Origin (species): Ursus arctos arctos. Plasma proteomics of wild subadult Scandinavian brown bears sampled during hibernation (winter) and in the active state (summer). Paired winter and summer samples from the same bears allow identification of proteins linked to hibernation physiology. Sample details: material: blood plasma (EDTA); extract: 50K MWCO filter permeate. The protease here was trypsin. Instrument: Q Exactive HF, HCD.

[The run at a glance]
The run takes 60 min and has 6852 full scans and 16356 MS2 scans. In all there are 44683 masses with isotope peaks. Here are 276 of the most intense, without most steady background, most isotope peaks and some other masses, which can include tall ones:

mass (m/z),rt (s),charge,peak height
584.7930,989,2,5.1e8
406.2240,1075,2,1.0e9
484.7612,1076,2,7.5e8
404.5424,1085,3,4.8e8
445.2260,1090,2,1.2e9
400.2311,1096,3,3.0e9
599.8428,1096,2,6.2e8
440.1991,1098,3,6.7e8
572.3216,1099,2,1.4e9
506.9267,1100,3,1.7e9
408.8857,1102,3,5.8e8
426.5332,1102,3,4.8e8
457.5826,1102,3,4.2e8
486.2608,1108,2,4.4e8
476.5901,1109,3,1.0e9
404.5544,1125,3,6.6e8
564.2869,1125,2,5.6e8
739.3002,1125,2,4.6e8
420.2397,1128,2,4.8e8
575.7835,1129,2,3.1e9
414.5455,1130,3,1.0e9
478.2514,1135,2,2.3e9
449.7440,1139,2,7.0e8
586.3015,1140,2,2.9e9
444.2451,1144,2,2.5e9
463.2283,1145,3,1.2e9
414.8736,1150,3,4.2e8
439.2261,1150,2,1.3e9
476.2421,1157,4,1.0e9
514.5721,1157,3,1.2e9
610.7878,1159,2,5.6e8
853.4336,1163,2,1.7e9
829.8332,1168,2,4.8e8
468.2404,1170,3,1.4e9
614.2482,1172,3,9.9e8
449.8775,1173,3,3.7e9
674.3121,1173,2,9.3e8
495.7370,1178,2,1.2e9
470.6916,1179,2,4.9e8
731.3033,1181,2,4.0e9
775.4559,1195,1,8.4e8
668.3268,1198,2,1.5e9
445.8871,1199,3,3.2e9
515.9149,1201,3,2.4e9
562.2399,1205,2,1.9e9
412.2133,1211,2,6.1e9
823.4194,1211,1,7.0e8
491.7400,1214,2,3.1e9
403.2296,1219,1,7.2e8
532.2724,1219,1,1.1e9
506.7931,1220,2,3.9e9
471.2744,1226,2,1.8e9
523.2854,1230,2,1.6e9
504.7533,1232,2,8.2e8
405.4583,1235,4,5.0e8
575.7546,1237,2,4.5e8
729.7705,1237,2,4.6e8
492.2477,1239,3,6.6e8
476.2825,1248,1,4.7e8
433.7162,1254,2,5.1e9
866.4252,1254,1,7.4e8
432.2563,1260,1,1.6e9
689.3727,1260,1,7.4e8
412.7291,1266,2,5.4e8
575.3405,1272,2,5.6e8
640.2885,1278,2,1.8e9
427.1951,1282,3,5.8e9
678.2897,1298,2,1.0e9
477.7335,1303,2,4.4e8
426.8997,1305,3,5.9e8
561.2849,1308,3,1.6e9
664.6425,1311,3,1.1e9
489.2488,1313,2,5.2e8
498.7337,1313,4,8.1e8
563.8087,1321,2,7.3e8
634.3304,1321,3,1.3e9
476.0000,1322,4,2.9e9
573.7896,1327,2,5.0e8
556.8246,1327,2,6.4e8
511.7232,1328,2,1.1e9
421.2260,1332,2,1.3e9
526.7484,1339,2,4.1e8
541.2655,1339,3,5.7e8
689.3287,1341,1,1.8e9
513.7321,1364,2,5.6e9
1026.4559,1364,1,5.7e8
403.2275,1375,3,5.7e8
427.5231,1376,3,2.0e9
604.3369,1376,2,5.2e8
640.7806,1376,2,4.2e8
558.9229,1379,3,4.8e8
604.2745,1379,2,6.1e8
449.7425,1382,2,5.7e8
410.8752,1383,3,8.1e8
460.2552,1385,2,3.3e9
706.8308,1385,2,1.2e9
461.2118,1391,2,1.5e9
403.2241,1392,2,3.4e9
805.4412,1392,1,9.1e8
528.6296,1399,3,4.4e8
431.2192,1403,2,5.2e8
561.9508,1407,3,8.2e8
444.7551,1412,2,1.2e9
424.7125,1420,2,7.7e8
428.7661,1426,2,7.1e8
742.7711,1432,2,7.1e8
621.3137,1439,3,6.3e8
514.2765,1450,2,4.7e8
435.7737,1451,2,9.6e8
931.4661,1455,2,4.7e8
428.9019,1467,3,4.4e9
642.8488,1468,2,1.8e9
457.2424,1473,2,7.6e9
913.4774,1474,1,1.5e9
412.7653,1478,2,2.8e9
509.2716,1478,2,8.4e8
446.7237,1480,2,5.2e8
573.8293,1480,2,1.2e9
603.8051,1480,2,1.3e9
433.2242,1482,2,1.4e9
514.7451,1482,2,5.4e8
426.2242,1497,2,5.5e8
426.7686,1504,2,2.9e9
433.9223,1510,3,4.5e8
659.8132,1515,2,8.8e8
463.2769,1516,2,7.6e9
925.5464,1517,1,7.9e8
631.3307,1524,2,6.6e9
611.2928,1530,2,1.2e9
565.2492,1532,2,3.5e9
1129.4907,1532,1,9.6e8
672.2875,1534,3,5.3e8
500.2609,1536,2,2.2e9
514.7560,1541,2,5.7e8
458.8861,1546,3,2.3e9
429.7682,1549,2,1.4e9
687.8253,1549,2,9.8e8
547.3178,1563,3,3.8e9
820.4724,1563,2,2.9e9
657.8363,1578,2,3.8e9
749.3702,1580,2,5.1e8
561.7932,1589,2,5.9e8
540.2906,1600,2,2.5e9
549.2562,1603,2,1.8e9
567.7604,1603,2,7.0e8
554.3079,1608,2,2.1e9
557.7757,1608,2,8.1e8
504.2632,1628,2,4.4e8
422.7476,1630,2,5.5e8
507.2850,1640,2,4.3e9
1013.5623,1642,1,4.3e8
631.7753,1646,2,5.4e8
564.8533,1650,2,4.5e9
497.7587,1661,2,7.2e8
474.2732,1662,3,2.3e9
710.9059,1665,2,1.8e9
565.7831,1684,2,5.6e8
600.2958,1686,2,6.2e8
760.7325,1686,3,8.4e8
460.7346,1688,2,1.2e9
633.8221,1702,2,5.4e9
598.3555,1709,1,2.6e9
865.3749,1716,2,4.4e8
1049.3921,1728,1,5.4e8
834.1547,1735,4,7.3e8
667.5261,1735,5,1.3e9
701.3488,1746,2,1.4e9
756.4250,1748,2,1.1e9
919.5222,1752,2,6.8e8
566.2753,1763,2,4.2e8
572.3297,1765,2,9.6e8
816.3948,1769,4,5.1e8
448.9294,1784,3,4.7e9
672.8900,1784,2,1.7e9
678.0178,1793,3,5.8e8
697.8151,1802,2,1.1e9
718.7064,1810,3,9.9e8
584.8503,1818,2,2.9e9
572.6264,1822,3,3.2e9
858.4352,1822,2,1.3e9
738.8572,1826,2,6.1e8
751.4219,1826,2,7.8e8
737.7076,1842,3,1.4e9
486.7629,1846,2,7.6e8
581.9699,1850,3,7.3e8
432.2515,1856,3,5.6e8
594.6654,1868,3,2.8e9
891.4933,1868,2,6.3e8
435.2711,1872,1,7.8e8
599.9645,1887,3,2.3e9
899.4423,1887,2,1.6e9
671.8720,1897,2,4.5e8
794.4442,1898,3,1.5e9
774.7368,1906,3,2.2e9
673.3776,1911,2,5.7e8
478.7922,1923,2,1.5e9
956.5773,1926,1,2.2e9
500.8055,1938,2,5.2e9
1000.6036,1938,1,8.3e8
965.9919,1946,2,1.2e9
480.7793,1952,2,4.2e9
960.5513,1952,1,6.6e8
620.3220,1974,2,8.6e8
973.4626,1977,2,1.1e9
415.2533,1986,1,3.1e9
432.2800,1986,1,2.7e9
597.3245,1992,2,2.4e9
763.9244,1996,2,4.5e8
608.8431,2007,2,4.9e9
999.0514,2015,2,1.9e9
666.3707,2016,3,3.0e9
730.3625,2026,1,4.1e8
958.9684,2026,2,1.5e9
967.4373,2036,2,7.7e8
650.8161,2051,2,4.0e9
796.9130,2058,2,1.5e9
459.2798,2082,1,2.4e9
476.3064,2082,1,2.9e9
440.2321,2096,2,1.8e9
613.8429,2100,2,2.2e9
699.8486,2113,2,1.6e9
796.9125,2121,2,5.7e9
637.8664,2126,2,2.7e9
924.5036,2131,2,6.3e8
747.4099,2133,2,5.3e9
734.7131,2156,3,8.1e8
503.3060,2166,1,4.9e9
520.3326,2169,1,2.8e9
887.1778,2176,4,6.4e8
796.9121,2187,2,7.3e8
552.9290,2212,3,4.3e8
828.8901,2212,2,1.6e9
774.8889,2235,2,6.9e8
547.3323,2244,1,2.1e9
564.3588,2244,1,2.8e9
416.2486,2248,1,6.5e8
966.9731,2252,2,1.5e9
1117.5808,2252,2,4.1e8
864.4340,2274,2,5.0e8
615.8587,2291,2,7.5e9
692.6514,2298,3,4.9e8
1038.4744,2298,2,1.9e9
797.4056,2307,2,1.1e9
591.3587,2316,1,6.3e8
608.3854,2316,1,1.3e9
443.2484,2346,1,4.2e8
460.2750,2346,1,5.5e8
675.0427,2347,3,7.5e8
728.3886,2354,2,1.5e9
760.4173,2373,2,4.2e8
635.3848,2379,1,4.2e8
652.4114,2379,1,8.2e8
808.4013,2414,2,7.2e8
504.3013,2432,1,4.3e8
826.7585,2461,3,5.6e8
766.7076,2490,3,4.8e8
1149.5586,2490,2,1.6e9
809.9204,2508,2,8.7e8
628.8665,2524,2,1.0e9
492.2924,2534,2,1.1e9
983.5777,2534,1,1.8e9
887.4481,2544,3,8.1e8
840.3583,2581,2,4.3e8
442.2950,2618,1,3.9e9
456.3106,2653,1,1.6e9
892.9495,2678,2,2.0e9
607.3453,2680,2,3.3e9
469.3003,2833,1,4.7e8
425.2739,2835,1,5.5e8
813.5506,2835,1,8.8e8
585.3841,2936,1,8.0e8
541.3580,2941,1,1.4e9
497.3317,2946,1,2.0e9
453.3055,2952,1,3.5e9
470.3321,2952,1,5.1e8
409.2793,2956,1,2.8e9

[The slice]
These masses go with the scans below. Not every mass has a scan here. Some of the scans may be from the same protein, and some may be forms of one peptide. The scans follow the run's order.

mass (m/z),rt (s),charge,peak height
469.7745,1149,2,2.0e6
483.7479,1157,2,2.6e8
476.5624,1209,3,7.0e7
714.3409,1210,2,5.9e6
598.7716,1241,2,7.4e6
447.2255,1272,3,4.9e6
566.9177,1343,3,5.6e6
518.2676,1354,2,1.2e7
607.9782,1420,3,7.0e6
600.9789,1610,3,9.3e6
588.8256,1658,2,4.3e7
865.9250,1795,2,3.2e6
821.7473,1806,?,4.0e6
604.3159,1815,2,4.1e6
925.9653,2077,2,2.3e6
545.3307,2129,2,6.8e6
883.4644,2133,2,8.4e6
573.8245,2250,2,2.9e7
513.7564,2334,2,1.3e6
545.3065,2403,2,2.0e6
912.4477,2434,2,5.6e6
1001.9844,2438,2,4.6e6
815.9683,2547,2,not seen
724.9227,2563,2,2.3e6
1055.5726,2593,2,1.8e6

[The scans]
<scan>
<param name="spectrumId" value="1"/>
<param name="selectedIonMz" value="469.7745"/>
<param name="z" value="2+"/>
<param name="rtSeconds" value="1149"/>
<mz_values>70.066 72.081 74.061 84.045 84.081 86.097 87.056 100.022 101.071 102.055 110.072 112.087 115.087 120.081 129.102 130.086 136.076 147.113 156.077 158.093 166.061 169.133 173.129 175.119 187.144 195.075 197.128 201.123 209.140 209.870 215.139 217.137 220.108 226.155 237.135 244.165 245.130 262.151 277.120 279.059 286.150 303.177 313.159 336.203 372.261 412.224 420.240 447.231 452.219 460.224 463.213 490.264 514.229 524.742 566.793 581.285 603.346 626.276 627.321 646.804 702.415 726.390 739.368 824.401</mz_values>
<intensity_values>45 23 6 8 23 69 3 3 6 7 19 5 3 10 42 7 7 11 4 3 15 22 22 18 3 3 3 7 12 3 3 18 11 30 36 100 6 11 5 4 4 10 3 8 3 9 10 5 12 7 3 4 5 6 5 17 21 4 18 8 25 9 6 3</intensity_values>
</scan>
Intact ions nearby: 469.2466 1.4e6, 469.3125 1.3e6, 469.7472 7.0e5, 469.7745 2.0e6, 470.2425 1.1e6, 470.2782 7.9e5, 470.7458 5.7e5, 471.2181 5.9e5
Proposed sequence: VHVLVESR (confidence 0.99)
Interpreted peaks:
mz,ion
72.081,imm(V)
84.045,imm(E-H2O)
86.097,imm(L/I)
102.055,imm(E)
110.072,imm(H)
112.087,imm(R-NH3)
158.093,y(1)-NH3
175.119,y(1)
209.140,a(2)
237.135,b(2)
262.151,y(2)
336.203,b(3)
420.240,y(7)++
490.264,y(4)
603.346,y(5)
702.415,y(6)

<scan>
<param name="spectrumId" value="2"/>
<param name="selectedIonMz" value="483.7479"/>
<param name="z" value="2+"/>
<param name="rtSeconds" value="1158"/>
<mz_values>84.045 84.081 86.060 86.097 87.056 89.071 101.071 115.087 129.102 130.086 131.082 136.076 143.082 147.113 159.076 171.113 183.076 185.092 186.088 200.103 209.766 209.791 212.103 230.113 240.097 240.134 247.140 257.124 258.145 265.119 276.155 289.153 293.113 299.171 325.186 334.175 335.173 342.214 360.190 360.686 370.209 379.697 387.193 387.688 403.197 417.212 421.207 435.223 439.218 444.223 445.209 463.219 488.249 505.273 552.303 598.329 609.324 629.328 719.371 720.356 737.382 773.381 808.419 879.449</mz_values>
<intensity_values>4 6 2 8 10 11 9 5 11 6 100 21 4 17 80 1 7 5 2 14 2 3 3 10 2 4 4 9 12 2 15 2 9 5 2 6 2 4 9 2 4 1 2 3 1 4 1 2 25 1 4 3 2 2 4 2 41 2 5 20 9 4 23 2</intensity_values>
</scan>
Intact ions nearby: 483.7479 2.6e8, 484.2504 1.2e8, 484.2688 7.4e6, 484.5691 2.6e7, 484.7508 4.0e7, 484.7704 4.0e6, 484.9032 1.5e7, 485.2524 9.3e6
Proposed sequence: SAAQGLYEK (confidence 0.99)
Interpreted peaks:
mz,ion
84.045,imm(E-H2O)
84.081,imm(K-NH3)
86.097,imm(L/I)
101.071,imm(Q)
115.087,int(AA-CO)
129.102,y(1)-H2O
130.086,y(1)-NH3
131.082,a(2)
136.076,imm(Y)
143.082,int(AA)
147.113,y(1)
159.076,b(2)
171.113,int(GL)
186.088,int(QG)
200.103,int(AQ)
212.103,b(3)-H2O
230.113,b(3)
257.124,int(AQG)
258.145,y(2)-H2O
265.119,int(YE-CO)
276.155,y(2)
293.113,int(YE)
299.171,int(QGL)
334.175,int(GLY)
360.190,y(6)-H2O++
370.209,int(AQGL)
421.207,y(3)-H2O
439.218,y(3)
463.219,int(GLYE)
552.303,y(4)
609.324,y(5)
719.371,y(6)-H2O
720.356,y(6)-NH3
737.382,y(6)
808.419,y(7)
879.449,y(8)

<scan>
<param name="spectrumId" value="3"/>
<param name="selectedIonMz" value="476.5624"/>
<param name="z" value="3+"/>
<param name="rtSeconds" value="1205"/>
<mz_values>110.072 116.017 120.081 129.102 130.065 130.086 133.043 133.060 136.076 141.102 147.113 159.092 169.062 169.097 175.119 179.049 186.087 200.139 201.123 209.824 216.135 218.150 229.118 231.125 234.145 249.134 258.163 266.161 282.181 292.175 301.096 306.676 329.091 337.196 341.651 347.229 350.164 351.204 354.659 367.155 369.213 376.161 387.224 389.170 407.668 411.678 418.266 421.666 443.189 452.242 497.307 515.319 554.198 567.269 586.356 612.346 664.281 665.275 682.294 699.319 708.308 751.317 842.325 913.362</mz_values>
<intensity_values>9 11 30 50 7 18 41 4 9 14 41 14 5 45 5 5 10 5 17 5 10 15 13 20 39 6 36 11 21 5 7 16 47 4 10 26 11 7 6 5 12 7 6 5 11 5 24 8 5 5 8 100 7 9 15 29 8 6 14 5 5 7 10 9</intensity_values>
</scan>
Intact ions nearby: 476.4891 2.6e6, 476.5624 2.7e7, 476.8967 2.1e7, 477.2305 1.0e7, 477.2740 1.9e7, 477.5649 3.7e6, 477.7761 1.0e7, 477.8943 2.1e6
Proposed sequence: KHWDDC(cam)APALSK (confidence 0.99)
Interpreted peaks:
mz,ion
110.072,imm(H)
129.102,y(1)-H2O
130.086,y(1)-NH3
133.043,imm(C(cam))
141.102,int(AP-CO)
147.113,y(1)
159.092,imm(W)
169.097,int(AP)
201.123,y(4)-NH3++
216.135,y(2)-H2O
234.145,y(2)
249.134,b(2)-NH3
258.163,y(5)++
266.161,b(2)
282.181,int(PAL)
341.651,b(5)++
347.229,y(3)
369.213,int(PALS)
418.266,y(4)
421.666,b(6)++
452.242,b(3)
497.307,y(5)-H2O
515.319,y(5)
554.198,int(HWDD)
567.269,b(4)
586.356,y(6)
664.281,b(5)-H2O
682.294,b(5)
842.325,b(6)
913.362,b(7)

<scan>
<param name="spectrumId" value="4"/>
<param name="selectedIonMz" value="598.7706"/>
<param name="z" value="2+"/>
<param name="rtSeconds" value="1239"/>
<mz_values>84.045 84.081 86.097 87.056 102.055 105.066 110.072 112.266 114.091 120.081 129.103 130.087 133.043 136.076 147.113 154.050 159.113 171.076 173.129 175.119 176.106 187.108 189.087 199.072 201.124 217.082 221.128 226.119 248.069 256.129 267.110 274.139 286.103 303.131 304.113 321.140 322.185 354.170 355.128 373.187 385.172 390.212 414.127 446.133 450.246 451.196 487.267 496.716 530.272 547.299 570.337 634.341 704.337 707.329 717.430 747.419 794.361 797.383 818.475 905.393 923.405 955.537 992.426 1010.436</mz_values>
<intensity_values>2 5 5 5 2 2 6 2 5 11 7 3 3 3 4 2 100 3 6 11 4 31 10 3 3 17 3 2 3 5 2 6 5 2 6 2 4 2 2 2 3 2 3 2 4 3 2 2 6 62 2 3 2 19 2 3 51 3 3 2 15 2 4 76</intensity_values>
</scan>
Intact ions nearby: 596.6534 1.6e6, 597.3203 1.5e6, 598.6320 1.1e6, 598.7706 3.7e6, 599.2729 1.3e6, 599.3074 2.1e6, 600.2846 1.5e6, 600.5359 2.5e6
Proposed sequence: SVSESC(cam)PGAFR (confidence 0.99)
Interpreted peaks:
mz,ion
84.045,imm(E-H2O)
102.055,imm(E)
120.081,imm(F)
133.043,imm(C(cam))
159.113,a(2)
175.119,y(1)
187.108,b(2)
189.087,int(SE-CO)
199.072,int(SE-H2O)
217.082,int(SE)
226.119,int(PGA)
248.069,int(SC(cam))
256.129,b(3)-H2O
274.139,b(3)
286.103,int(SES-H2O)
304.113,int(SES)
322.185,y(2)
354.170,y(6)++
373.187,int(PGAF)
385.172,b(4)-H2O
450.246,y(4)
496.716,y(9)-H2O++
530.272,y(5)-NH3
547.299,y(5)
707.329,y(6)
794.361,y(7)
905.393,y(8)-H2O
923.405,y(8)
992.426,y(9)-H2O
1010.436,y(9)

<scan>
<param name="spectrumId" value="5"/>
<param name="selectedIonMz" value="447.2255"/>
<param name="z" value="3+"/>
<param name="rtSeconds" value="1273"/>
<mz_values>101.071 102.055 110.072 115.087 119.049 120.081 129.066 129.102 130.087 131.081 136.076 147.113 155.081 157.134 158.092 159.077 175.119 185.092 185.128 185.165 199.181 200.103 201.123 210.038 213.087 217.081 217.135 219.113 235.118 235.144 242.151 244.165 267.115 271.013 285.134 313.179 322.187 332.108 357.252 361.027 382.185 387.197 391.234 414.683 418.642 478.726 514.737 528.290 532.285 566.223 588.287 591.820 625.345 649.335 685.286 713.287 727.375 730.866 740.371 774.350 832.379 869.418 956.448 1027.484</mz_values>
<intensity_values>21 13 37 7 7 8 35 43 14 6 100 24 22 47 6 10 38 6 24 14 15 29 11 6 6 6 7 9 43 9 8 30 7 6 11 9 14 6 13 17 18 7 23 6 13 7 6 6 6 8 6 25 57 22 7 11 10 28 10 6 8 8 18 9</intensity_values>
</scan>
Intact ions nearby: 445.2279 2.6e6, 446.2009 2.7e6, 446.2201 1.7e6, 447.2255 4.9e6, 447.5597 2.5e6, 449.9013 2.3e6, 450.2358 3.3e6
Proposed sequence: LAGAASEDPHFPK (confidence 0.99)
Interpreted peaks:
mz,ion
102.055,imm(E)
110.072,imm(H)
120.081,imm(F)
129.102,y(1)-H2O
130.087,y(1)-NH3
147.113,y(1)
157.134,a(2)
185.128,b(2)
200.103,int(AGA)
242.151,b(3)
244.165,y(2)
313.179,y(5)++
332.108,int(SED)
382.185,int(PHF)
391.234,y(3)
478.726,y(8)++
528.290,y(4)
625.345,y(5)
740.371,y(6)
869.418,y(7)
956.448,y(8)
1027.484,y(9)

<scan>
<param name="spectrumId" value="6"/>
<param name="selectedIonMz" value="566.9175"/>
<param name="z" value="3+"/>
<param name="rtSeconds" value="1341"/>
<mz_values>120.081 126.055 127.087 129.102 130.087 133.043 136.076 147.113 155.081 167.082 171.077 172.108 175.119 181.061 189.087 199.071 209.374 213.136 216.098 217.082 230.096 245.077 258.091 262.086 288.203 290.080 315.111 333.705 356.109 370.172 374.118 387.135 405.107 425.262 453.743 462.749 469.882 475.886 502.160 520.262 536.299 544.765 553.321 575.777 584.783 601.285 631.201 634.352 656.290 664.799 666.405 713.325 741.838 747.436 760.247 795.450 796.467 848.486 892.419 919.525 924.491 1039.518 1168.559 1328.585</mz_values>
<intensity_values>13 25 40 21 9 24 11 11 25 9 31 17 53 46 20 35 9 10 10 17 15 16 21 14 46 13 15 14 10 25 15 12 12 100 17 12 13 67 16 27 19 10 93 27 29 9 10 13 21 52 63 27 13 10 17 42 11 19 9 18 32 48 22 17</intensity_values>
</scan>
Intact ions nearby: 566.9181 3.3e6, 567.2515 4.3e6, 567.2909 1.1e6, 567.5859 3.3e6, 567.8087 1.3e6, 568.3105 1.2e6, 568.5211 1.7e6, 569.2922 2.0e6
Proposed sequence: ESGPC(cam)EDEELQHLR (confidence 0.99)
Interpreted peaks:
mz,ion
127.087,int(GP-CO)
133.043,imm(C(cam))
155.081,int(GP)
175.119,y(1)
189.087,a(2)
199.071,b(2)-H2O
213.136,y(3)++
217.082,b(2)
230.096,int(PC(cam)-CO)
245.077,int(ED)
258.091,int(PC(cam))
262.086,int(C(cam)E-CO)
288.203,y(2)
290.080,int(C(cam)E)
315.111,int(GPC(cam))
333.705,y(5)++
356.109,int(EDE-H2O)
374.118,int(EDE)
387.135,int(PC(cam)E)
405.107,int(C(cam)ED)
425.262,y(3)
453.743,y(7)-H2O++
462.749,y(7)++
475.886,y(11)+++
502.160,int(PC(cam)ED)
520.262,y(8)++
536.299,y(4)-NH3
553.321,y(4)
575.777,y(9)-H2O++
584.783,y(9)++
631.201,int(PC(cam)EDE)
656.290,y(10)-NH3++
664.799,y(10)++
666.405,y(5)
713.325,y(11)++
741.838,y(12)++
760.247,int(PC(cam)EDEE)
795.450,y(6)
924.491,y(7)
1039.518,y(8)
1168.559,y(9)
1328.585,y(10)

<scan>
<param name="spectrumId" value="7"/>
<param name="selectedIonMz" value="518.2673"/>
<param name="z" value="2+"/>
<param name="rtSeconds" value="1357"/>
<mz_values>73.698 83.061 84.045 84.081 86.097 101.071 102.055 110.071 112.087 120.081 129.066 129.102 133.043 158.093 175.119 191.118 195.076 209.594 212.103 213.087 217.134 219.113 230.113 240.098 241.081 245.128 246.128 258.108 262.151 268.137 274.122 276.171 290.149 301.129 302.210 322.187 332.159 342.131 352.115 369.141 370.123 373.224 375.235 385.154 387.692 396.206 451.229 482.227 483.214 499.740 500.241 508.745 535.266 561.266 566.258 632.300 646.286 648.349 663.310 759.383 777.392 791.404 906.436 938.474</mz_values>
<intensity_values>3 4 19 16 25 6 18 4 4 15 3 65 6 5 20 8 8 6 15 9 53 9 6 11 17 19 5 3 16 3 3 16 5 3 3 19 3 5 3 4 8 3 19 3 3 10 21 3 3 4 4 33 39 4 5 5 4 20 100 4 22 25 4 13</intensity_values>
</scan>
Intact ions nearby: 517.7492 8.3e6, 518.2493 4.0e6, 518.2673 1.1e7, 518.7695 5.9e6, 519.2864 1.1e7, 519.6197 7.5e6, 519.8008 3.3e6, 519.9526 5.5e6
Proposed sequence: PFKPDEFR (confidence 0.99)
Interpreted peaks:
mz,ion
84.045,imm(E-H2O)
84.081,imm(K-NH3)
102.055,imm(E)
112.087,imm(R-NH3)
120.081,imm(F)
158.093,y(1)-NH3
175.119,y(1)
217.134,a(2)
245.128,b(2)
322.187,y(2)
332.159,y(5)++
342.131,int(PDE)
373.224,b(3)
387.692,y(6)-NH3++
396.206,y(6)++
451.229,y(3)
566.258,y(4)
646.286,y(5)-NH3
663.310,y(5)
791.404,y(6)
938.474,y(7)

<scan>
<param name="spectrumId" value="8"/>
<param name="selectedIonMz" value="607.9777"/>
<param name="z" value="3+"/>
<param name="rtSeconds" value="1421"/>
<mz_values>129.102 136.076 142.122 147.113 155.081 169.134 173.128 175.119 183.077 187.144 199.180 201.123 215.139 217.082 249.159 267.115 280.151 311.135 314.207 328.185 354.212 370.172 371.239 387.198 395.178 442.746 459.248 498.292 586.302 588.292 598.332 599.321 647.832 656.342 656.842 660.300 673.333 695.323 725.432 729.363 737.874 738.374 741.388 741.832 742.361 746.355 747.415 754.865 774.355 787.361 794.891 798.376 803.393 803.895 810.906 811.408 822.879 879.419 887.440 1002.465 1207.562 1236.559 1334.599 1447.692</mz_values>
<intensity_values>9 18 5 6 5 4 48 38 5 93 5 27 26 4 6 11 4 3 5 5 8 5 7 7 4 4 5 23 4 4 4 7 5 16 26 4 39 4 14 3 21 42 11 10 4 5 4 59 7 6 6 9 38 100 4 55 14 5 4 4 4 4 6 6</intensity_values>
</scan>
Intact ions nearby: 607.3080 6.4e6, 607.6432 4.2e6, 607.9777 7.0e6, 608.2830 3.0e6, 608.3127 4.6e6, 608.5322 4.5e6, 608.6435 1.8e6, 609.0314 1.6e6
Proposed sequence: TVIYGNYNRPSGIPDR (confidence 0.40); something unlisted (confidence 0.60)
Interpreted peaks:
mz,ion
136.076,imm(Y)
173.128,a(2)
175.119,y(1)
201.123,b(2)
314.207,b(3)
370.172,y(3)-NH3
387.198,y(3)
673.333,y(12)++
741.388,y(7)
746.355,y(13)-NH3++
754.865,y(13)++

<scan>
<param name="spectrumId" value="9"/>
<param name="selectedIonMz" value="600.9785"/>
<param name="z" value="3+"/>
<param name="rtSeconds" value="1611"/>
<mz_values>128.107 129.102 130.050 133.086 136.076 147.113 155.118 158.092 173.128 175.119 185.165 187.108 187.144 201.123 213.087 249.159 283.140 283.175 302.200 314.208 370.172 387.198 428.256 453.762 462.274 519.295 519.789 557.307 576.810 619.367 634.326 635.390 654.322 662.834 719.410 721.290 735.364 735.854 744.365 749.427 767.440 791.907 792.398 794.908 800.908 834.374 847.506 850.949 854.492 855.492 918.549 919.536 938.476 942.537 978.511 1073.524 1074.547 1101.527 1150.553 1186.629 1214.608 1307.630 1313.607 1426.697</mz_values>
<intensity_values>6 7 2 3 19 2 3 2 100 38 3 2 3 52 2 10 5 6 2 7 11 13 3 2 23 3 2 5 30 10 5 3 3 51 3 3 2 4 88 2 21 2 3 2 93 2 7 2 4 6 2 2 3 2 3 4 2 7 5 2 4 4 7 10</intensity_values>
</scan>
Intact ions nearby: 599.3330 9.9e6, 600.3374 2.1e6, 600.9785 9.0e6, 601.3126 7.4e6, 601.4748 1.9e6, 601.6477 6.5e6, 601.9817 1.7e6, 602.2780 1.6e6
Proposed sequence: TVIYGDNDRPLGIPDR (confidence 0.75); something unlisted (confidence 0.25)
Interpreted peaks:
mz,ion
136.076,imm(Y)
158.092,y(1)-NH3
173.128,a(2)
175.119,y(1)
201.123,b(2)
213.087,int(PD)
314.208,b(3)
370.172,y(3)-NH3
387.198,y(3)
453.762,y(8)-NH3++
462.274,y(8)++
519.789,y(9)++
557.307,y(5)
576.810,y(10)++
634.326,y(11)++
654.322,y(12)-NH3++
662.834,y(12)++
735.364,y(13)-H2O++
735.854,y(13)-NH3++
744.365,y(13)++
749.427,y(7)-H2O
767.440,y(7)
791.907,y(14)-H2O++
792.398,y(14)-NH3++
800.908,y(14)++
1307.630,y(12)-NH3

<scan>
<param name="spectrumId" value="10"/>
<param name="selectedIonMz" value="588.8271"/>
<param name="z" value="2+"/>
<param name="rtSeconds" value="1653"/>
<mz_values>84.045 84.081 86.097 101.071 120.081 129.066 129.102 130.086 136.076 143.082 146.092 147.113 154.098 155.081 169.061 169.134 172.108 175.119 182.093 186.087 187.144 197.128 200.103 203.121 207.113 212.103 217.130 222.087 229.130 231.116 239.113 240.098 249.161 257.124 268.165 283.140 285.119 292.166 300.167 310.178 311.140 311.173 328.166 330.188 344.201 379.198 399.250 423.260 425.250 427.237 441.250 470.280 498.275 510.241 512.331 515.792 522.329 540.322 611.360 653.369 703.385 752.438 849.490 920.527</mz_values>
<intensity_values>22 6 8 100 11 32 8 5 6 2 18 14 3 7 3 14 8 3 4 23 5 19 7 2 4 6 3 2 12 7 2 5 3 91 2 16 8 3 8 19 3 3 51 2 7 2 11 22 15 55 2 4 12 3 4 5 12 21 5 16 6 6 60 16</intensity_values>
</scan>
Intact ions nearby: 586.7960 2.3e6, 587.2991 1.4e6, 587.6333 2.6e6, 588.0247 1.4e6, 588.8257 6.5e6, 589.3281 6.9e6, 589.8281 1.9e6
Proposed sequence: AGQAPVMVIYK (confidence 0.99)
Interpreted peaks:
mz,ion
84.045,imm(Q-NH3)
84.081,imm(K-NH3)
86.097,imm(L/I)
101.071,a(2)
129.066,b(2)
129.102,y(1)-H2O
130.086,y(1)-NH3
136.076,imm(Y)
147.113,y(1)
169.134,int(PV-CO)
172.108,int(QA-CO)
186.087,int(GQ)
197.128,int(PV)
200.103,int(QA)
203.121,int(VM-CO)
229.130,a(3)
231.116,int(VM)
239.113,b(3)-H2O
240.098,b(3)-NH3
257.124,b(3)
268.165,int(APV)
292.166,y(2)-H2O
310.178,y(2)
328.166,int(PVM)
344.201,int(MVI)
423.260,y(3)
425.250,y(7)++
427.237,int(PVMV)
522.329,y(4)
540.322,int(PVMVI)
653.369,y(5)
703.385,int(PVMVIY)
752.438,y(6)
849.490,y(7)
920.527,y(8)

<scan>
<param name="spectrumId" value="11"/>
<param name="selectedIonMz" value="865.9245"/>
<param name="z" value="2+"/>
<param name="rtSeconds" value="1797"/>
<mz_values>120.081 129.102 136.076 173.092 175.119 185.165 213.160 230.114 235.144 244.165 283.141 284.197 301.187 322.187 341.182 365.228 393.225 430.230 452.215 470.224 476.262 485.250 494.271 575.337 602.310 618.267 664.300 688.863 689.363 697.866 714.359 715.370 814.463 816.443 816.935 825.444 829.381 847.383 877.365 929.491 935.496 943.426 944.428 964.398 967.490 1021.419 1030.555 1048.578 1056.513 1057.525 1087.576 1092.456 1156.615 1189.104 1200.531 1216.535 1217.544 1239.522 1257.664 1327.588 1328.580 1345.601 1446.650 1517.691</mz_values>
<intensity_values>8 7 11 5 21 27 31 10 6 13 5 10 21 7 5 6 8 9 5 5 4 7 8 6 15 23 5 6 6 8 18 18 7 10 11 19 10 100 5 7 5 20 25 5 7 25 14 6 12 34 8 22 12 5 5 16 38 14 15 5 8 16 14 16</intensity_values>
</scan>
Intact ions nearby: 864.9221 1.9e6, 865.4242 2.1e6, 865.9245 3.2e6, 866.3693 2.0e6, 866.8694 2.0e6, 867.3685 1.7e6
Proposed sequence: VLATQC(cam)LNDTQYFR with an M+2 precursor (confidence 0.85); VLATQ(deam)C(cam)LNDTQYFR with an M+1 precursor (confidence 0.10)
Interpreted peaks for the first candidate:
mz,ion
120.081,imm(F)
136.076,imm(Y)
175.119,y(1)
185.165,a(2)
213.160,b(2)
284.197,b(3)
322.187,y(2)
485.250,y(3)
714.359,y(5)
829.381,y(6)
943.426,y(7)
944.428,y(7) 13C
1056.513,y(8)
1057.525,y(8) 13C
1216.535,y(9)
1217.544,y(9) 13C

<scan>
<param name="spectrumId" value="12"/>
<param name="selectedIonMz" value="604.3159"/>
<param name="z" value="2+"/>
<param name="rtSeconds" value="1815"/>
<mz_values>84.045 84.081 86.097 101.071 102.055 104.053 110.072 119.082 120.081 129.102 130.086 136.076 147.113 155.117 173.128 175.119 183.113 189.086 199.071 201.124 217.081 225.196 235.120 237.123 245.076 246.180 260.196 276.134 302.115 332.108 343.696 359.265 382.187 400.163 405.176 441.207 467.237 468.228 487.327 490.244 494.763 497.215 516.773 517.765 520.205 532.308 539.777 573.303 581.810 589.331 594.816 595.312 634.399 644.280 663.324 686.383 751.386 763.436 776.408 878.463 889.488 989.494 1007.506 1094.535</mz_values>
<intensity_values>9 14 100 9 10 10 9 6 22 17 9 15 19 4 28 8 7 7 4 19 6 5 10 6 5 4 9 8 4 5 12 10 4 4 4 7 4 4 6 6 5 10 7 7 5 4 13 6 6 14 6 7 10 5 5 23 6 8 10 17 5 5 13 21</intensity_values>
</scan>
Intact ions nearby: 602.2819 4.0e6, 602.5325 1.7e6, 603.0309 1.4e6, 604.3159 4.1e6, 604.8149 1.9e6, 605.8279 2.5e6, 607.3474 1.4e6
Proposed sequence: LSEDEFQVLK (confidence 0.99)
Interpreted peaks:
mz,ion
84.045,imm(E-H2O)
84.081,imm(K-NH3)
86.097,imm(L/I)
101.071,imm(Q)
102.055,imm(E)
120.081,imm(F)
129.102,y(1)-H2O
130.086,y(1)-NH3
147.113,y(1)
173.128,a(2)
183.113,b(2)-H2O
189.086,int(SE-CO)
199.071,int(SE-H2O)
201.124,b(2)
217.081,int(SE)
245.076,int(ED)
260.196,y(2)
276.134,int(FQ)
332.108,int(SED)
359.265,y(3)
405.176,int(EFQ)
487.327,y(4)
520.205,int(DEFQ)
595.312,parent-H2O++
634.399,y(5)
763.436,y(6)
878.463,y(7)
989.494,y(8)-H2O
1007.506,y(8)
1094.535,y(9)

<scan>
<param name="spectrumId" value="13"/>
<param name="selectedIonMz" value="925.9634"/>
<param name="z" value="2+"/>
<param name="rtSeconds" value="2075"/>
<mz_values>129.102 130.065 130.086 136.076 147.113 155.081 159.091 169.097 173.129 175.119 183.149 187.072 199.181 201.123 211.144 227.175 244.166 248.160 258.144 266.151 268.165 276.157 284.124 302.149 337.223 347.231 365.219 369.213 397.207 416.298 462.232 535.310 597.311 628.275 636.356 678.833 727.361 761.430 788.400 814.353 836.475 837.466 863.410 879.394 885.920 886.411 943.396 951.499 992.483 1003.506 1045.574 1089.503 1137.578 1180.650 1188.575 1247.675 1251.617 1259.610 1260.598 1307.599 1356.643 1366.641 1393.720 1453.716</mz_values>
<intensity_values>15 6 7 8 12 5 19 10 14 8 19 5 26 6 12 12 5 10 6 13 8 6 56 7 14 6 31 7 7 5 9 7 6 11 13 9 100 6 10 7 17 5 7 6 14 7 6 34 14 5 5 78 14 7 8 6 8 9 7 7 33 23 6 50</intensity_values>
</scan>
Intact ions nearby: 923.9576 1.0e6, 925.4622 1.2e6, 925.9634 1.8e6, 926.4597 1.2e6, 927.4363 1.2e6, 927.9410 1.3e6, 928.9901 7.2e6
Proposed sequence: DAPLPPAVPEC(cam)QLWEK with an M+1 precursor (confidence 0.99)
Interpreted peaks:
mz,ion
129.102,y(1)-H2O
130.086,y(1)-NH3
147.113,y(1)
159.091,imm(W)
169.097,int(AP)
183.149,int(PL-CO)
187.072,b(2)
211.144,int(PL)
258.144,y(2)-H2O
266.151,int(PPA)
268.165,int(PAV)
276.157,y(2)
284.124,b(3)
365.219,int(PPAV)
369.213,a(4)
397.207,b(4)
462.232,y(3)
628.275,int(PEC(cam)QL)
678.833,y(11)++
727.361,y(12)++
761.430,b(8)
814.353,int(PEC(cam)QLW)
863.410,y(6)
1089.503,y(8)
1188.575,y(9)
1259.610,y(10)
1356.643,y(11)
1453.716,y(12)

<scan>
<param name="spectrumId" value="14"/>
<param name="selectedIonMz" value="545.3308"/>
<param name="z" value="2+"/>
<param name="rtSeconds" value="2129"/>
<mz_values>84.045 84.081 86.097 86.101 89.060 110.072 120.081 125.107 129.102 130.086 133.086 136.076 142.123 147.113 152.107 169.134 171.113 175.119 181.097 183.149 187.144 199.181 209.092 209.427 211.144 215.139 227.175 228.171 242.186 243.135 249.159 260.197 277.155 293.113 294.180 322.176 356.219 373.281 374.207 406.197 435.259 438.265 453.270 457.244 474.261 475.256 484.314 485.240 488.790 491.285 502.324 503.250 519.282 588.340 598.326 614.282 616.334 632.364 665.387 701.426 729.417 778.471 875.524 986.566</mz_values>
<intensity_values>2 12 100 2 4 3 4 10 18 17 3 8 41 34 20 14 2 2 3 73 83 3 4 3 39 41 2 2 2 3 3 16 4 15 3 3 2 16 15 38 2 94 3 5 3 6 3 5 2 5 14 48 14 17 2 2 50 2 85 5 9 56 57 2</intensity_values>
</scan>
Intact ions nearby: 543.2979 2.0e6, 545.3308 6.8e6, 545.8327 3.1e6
Proposed sequence: LTPLYELIK (confidence 0.99)
Interpreted peaks:
mz,ion
84.045,imm(E-H2O)
84.081,imm(K-NH3)
86.097,imm(L/I)
129.102,y(1)-H2O
130.086,y(1)-NH3
136.076,imm(Y)
147.113,y(1)
183.149,int(PL-CO)
187.144,a(2)
199.181,int(LI-CO)
211.144,int(PL)
215.139,b(2)
227.175,int(LI)
242.186,y(2)-H2O
243.135,int(EL)
249.159,int(LY-CO)
260.197,y(2)
277.155,int(LY)
293.113,int(YE)
294.180,b(3)-H2O
356.219,int(ELI)
373.281,y(3)
374.207,int(PLY)
406.197,int(LYE)
438.265,y(7)++
475.256,int(TPLY)
484.314,y(4)-H2O
488.790,y(8)++
502.324,y(4)
503.250,int(PLYE)
519.282,int(LYEL)
588.340,b(5)
616.334,int(PLYEL)
665.387,y(5)
729.417,int(PLYELI)
778.471,y(6)
875.524,y(7)

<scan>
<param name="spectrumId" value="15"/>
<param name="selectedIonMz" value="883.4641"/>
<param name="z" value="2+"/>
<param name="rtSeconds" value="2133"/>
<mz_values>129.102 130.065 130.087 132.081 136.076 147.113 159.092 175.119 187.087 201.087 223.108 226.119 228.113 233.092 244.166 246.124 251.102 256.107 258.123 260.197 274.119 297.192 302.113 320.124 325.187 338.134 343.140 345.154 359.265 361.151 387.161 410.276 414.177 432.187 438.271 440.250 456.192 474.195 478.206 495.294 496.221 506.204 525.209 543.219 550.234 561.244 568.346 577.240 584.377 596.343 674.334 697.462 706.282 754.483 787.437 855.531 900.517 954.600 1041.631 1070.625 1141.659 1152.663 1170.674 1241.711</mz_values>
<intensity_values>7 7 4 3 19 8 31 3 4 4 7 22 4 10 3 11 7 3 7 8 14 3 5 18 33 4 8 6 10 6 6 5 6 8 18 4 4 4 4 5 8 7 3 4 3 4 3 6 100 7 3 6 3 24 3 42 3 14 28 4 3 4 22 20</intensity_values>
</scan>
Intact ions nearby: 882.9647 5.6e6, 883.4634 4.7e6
Proposed sequence: YSSWAESVTGLPQVIK with an M+1 precursor (confidence 0.99)
Interpreted peaks:
mz,ion
129.102,y(1)-H2O
130.087,y(1)-NH3
136.076,imm(Y)
147.113,y(1)
159.092,imm(W)
201.087,int(AE)
223.108,a(2)
226.119,int(PQ)
233.092,b(2)-H2O
246.124,int(SW-CO)
251.102,b(2)
256.107,int(SW-H2O)
258.123,int(WA)
260.197,y(2)
274.119,int(SW)
320.124,b(3)-H2O
325.187,int(PQV)
338.134,b(3)
343.140,int(SSW-H2O)
345.154,int(SWA)
359.265,y(3)
361.151,int(SSW)
432.187,int(SSWA)
438.271,int(LPQV)
506.204,b(4)-H2O
577.240,b(5)-H2O
584.377,y(5)
697.462,y(6)
706.282,b(6)-H2O
754.483,y(7)
855.531,y(8)
954.600,y(9)
1041.631,y(10)
1152.663,y(11)-H2O
1170.674,y(11)
1241.711,y(12)

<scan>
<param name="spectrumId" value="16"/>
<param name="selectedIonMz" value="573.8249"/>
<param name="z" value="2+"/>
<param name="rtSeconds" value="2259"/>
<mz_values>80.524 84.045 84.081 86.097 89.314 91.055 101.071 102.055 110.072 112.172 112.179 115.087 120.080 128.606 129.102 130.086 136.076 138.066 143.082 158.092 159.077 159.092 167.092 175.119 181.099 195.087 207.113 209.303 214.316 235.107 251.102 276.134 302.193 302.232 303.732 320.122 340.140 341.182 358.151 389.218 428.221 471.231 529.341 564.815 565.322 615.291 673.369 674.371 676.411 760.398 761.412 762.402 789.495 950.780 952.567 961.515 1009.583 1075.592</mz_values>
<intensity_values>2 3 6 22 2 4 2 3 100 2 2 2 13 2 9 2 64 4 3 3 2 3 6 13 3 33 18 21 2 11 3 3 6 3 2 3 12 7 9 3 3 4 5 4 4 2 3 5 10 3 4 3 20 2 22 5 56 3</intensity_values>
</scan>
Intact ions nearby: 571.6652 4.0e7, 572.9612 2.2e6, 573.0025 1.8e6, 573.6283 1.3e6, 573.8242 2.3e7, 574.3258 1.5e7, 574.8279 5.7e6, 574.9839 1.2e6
Proposed sequence: HGYLFQLLR (confidence 0.99)
Interpreted peaks:
mz,ion
84.045,imm(Q-NH3)
86.097,imm(L/I)
101.071,imm(Q)
110.072,imm(H)
120.080,imm(F)
136.076,imm(Y)
158.092,y(1)-NH3
167.092,a(2)
175.119,y(1)
195.087,b(2)
276.134,int(FQ)
340.140,b(3)-H2O
358.151,b(3)
389.218,int(LFQ)
471.231,b(4)
529.341,y(4)
564.815,parent-H2O++
565.322,parent-H2O++ 13C
676.411,y(5)
789.495,y(6)
952.567,y(7)
1009.583,y(8)

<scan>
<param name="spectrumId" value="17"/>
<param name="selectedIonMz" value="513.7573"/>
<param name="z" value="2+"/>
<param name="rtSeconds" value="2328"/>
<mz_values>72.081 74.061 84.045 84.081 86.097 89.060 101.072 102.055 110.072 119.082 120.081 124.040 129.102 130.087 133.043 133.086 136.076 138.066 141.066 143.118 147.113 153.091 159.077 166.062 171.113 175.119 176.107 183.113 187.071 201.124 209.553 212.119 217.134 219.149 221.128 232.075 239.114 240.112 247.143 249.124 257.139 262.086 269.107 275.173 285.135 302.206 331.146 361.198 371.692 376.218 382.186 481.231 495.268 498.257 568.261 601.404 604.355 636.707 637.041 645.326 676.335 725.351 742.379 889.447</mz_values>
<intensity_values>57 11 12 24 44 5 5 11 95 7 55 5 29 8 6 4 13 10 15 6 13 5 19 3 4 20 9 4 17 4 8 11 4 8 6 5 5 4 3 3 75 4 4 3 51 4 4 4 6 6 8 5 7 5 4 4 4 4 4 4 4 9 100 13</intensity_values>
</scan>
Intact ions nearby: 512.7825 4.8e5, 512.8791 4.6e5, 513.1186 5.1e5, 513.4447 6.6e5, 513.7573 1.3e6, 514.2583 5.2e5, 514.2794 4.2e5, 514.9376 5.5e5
Proposed sequence: HFPFHWR (confidence 0.99)
Interpreted peaks:
mz,ion
110.072,imm(H)
120.081,imm(F)
175.119,y(1)
257.139,a(2)
285.135,b(2)
361.198,y(2)
371.692,y(5)++
382.186,b(3)
481.231,y(3)-NH3
498.257,y(3)
645.326,y(4)
725.351,y(5)-NH3
742.379,y(5)
889.447,y(6)

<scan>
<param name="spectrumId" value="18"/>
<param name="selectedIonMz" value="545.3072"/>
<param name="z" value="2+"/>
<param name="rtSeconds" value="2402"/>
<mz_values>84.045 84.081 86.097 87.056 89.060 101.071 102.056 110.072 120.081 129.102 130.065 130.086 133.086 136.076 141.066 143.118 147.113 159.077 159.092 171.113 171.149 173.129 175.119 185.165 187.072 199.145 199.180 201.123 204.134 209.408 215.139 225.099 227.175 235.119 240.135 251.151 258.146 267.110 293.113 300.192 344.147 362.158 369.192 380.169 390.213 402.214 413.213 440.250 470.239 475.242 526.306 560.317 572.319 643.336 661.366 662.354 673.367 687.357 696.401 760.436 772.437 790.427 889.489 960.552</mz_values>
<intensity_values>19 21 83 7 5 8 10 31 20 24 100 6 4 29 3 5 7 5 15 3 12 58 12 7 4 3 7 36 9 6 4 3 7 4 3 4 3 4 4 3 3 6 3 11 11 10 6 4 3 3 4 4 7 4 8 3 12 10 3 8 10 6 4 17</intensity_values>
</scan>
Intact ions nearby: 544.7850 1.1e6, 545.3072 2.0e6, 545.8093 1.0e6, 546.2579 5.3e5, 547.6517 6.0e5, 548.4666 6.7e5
Proposed sequence: SLVTWLWGK (confidence 0.60); something unlisted (confidence 0.40)
Interpreted peaks:
mz,ion
84.081,imm(K-NH3)
86.097,imm(L/I)
129.102,y(1)-H2O
130.086,y(1)-NH3
147.113,y(1)
159.092,imm(W)
173.129,a(2)
201.123,b(2)
204.134,y(2)
300.192,b(3)
390.213,y(3)
790.427,y(6)
889.489,y(7)

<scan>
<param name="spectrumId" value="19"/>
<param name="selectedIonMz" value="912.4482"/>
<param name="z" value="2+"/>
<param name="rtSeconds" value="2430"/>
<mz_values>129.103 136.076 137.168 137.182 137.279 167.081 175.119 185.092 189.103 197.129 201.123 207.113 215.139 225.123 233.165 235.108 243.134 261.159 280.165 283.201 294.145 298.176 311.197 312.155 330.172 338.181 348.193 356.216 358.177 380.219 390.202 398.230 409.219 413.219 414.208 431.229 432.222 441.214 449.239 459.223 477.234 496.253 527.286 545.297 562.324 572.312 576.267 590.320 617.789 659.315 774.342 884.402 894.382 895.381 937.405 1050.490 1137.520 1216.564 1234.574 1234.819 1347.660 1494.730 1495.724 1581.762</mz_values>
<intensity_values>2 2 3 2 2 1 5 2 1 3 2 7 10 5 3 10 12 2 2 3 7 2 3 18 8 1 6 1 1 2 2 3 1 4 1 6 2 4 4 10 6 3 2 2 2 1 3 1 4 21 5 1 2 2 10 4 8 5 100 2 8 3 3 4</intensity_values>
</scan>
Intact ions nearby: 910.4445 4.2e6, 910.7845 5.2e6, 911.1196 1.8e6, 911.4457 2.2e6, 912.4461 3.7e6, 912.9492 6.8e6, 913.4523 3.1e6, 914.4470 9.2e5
Proposed sequence: ELSFLPSLYDYSAYR (confidence 0.99)
Interpreted peaks:
mz,ion
136.076,imm(Y)
167.081,int(PS-H2O)
175.119,y(1)
185.092,int(PS)
201.123,int(LS)
207.113,int(SF-CO)
215.139,a(2)
225.123,b(2)-H2O
233.165,int(FL-CO)
235.108,int(SF)
243.134,b(2)
261.159,int(FL)
280.165,int(LPS-H2O)
298.176,int(LPS)
312.155,b(3)-H2O
338.181,y(2)
348.193,int(LSF)
409.219,y(3)
449.239,a(4)
459.223,b(4)-H2O
477.234,b(4)
496.253,y(4)
562.324,a(5)
572.312,b(5)-H2O
576.267,int(PSLYD)
590.320,b(5)
617.789,y(10)++
659.315,y(5)
774.342,y(6)
937.405,y(7)
1050.490,y(8)
1137.520,y(9)
1216.564,y(10)-H2O
1234.574,y(10)
1347.660,y(11)
1494.730,y(12)
1495.724,y(12) 13C
1581.762,y(13)

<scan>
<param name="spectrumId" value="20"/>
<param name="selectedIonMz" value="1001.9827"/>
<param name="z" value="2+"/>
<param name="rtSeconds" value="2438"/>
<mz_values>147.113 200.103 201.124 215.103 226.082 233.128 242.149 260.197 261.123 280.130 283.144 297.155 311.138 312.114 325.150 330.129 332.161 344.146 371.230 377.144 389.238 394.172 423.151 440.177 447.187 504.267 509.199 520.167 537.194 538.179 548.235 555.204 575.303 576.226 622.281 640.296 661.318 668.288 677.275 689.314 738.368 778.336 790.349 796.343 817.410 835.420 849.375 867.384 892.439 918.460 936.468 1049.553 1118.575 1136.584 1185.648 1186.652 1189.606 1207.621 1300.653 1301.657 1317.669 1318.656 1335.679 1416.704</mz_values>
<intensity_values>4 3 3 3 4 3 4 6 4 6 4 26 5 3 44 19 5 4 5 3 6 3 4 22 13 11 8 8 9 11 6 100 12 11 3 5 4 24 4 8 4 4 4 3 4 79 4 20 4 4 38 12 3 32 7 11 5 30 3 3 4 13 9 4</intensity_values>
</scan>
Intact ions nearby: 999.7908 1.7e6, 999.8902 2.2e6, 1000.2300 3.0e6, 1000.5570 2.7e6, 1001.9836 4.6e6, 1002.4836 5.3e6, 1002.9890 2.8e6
Proposed sequence: (pyro)-QNVDDLQASLTPYADELK (confidence 0.99)
Interpreted peaks:
mz,ion
147.113,y(1)
200.103,int(QA)
201.124,int(SL)
215.103,int(VD)
226.082,b(2)
233.128,int(PY-CO)
242.149,int(LQ)
260.197,y(2)
261.123,int(PY)
297.155,a(3)
325.150,b(3)
330.129,int(VDD)
332.161,int(PYA)
344.146,int(DDL)
371.230,y(3)-H2O
389.238,y(3)
423.151,b(4)-NH3
440.177,b(4)
447.187,int(PYAD)
504.267,y(4)
537.194,b(5)-H2O
538.179,b(5)-NH3
555.204,b(5)
575.303,y(5)
640.296,a(6)
668.288,b(6)
689.314,int(PYADEL)
738.368,y(6)
778.336,b(7)-H2O
796.343,b(7)
817.410,y(7)-H2O
835.420,y(7)
849.375,b(8)-H2O
867.384,b(8)
918.460,y(8)-H2O
936.468,y(8)
1049.553,y(9)
1118.575,y(10)-H2O
1136.584,y(10)
1189.606,y(11)-H2O
1207.621,y(11)
1317.669,y(12)-H2O
1318.656,y(12)-NH3
1335.679,y(12)

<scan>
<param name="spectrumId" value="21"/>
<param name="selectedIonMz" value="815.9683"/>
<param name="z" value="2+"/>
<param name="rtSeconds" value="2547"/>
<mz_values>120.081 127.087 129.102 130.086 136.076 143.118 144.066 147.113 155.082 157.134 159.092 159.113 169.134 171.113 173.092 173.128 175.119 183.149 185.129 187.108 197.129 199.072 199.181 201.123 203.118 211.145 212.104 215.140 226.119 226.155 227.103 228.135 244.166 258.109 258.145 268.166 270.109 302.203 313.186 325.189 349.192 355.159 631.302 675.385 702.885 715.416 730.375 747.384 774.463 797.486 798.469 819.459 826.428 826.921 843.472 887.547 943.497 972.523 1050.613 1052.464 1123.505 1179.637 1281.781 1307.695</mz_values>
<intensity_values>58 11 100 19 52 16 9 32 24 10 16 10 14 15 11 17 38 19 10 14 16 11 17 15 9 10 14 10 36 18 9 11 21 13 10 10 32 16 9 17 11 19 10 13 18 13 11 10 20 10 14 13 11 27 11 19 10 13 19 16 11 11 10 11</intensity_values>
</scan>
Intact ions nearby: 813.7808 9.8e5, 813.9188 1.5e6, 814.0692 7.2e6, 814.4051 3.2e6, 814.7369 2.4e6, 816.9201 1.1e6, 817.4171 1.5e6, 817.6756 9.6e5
Proposed sequence: LLPGAEYLVNVIAMK (confidence 0.99)
Interpreted peaks:
mz,ion
129.102,y(1)-H2O
130.086,y(1)-NH3
136.076,imm(Y)
147.113,y(1)
199.181,a(2)
226.119,int(PGA)
258.109,int(GAE)
268.166,int(LPG)
313.186,int(VNV)
349.192,y(3)
675.385,y(6)
702.885,y(13)++
774.463,y(7)
887.547,y(8)
1050.613,y(9)
1179.637,y(10)
1307.695,y(12)

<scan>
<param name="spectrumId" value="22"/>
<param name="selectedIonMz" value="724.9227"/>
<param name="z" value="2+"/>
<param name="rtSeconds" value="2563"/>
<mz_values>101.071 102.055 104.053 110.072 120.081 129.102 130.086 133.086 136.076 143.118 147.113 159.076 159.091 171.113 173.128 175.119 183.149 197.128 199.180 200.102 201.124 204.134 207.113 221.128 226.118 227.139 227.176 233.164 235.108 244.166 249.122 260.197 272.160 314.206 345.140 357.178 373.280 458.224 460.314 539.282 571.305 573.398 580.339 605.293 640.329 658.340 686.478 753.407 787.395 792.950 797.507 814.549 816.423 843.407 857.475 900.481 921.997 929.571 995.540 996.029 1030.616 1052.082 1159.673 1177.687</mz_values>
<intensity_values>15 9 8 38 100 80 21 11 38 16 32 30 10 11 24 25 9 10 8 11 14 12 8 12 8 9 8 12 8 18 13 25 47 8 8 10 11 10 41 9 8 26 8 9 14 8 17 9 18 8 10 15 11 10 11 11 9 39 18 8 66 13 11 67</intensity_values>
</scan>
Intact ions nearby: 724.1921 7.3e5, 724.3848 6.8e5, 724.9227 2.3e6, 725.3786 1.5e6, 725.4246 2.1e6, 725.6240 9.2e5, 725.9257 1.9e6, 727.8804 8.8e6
Proposed sequence: TGIFTDQLLSILK (confidence 0.99)
Interpreted peaks:
mz,ion
101.071,imm(Q)
120.081,imm(F)
129.102,y(1)-H2O
130.086,y(1)-NH3
143.118,int(GI-CO)
147.113,y(1)
159.076,b(2)
171.113,int(GI)
173.128,int(LS-CO)
199.180,int(LL-CO)
201.124,int(LS)
221.128,int(FT-CO)
227.176,int(LL)
244.166,a(3)
249.122,int(FT)
260.197,y(2)
272.160,b(3)
314.206,int(LLS)
345.140,int(TDQ)
357.178,int(DQL)
373.280,y(3)
458.224,int(TDQL)
460.314,y(4)
573.398,y(5)
580.339,y(10)-H2O++
686.478,y(6)
797.507,y(7)-NH3
814.549,y(7)
929.571,y(8)
1030.616,y(9)
1159.673,y(10)-H2O
1177.687,y(10)

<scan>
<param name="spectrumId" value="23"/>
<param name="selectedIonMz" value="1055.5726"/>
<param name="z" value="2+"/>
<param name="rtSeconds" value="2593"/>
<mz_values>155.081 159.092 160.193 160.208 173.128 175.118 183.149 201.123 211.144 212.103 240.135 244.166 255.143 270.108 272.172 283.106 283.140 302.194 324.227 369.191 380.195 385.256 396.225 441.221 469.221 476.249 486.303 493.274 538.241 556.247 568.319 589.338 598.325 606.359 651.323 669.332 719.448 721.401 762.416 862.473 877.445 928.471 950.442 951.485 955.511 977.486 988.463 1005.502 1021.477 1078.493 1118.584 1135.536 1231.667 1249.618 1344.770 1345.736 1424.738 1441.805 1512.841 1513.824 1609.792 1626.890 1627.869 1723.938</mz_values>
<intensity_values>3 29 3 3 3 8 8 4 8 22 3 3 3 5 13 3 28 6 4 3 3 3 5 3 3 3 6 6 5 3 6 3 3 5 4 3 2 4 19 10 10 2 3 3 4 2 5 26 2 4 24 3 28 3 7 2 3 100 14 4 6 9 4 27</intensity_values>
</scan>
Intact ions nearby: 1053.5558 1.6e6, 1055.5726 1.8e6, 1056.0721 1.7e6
Proposed sequence: ISWPNAPILIQDFETLPR (confidence 0.99)
Interpreted peaks:
mz,ion
159.092,imm(W)
173.128,a(2)
175.118,y(1)
183.149,int(PI-CO)
201.123,b(2)
211.144,int(PI)
212.103,int(PN)
255.143,y(2)-NH3
272.172,y(2)
283.140,int(PNA)
324.227,int(PIL)
369.191,b(3)-H2O
380.195,int(PNAP)
385.256,y(3)
396.225,int(NAPI)
469.221,int(WPNA)
486.303,y(4)
493.274,int(PNAPI)
598.325,y(5)-NH3
606.359,int(PNAPIL)
651.323,b(6)-H2O
669.332,b(6)
721.401,y(12)++
762.416,y(6)
862.473,y(15)++
877.445,y(7)
955.511,y(16)++
1005.502,y(8)
1118.584,y(9)
1231.667,y(10)
1441.805,y(12)
1512.841,y(13)
1626.890,y(14)
1723.938,y(15)

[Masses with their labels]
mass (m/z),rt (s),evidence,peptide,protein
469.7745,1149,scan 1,VHVLVESR,QSOX1
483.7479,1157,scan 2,SAAQGLYEK,APOC2
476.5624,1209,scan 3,KHWDDC(cam)APALSK,HRG
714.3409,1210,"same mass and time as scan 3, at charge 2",KHWDDC(cam)APALSK,HRG
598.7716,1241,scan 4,SVSESC(cam)PGAFR,HRG
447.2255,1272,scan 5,LAGAASEDPHFPK,QSOX1
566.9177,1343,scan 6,ESGPC(cam)EDEELQHLR,Complement component C7 (A0A452RW50)
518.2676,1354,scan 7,PFKPDEFR,HRG
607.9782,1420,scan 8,TVIYGNYNRPSGIPDR (only a guess),-
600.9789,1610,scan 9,TVIYGDNDRPLGIPDR (uncertain),-
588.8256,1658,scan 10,AGQAPVMVIYK,Ig-like domain-containing protein (A0A452RK16)
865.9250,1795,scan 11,VLATQC(cam)LNDTQYFR with an M+2 precursor,HRG
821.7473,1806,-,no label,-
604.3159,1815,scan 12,LSEDEFQVLK,VWF
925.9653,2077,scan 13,DAPLPPAVPEC(cam)QLWEK with an M+1 precursor,Complement component C7 (A0A452RW50)
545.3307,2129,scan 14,LTPLYELIK,Complement component C7 (A0A452RW50)
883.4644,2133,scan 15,YSSWAESVTGLPQVIK with an M+1 precursor,Complement component C7 (A0A452RW50)
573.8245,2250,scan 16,HGYLFQLLR,HRG
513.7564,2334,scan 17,HFPFHWR,HRG
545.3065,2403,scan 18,SLVTWLWGK (uncertain),-
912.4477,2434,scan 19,ELSFLPSLYDYSAYR,Complement component C7 (A0A452RW50)
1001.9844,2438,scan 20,(pyro)-QNVDDLQASLTPYADELK,APOA1
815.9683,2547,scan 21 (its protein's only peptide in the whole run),LLPGAEYLVNVIAMK,TNC (rests on one peptide)
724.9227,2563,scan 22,TGIFTDQLLSILK,APOC2
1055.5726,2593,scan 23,ISWPNAPILIQDFETLPR,VWF

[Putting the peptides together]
- Scans 1 and 5: 2 peptides of Sulfhydryl oxidase (QSOX1, A0A452RPS8, Ursus americanus). These scans cover residues 247-254 and 486-498 of its 740 residues.
- Scans 2 and 22: 2 peptides of Apolipoprotein C-II (APOC2, A0A452QJS6, Ursus americanus). These scans cover residues 52-60 and 85-97 of its 100 residues.
- Scans 3, 4, 7, 11, 16 and 17: 6 peptides of Histidine-rich glycoprotein (HRG, A0A452RLF2, Ursus americanus). These scans cover residues 47-55, 87-98, 110-123, 274-281, 479-485 and 531-541 of its 557 residues.
- Scans 6, 13, 14, 15 and 19: 5 peptides of Complement component C7 (C7, A0A452RW50, Ursus americanus). These scans cover residues 179-193, 303-318, 321-329, 441-454 and 592-607 of its 755 residues.
- Scans 12 and 23: 2 peptides of von Willebrand factor (VWF, A0A452SAP8, Ursus americanus). These scans cover residues 1274-1283 and 1628-1645 of its 2799 residues.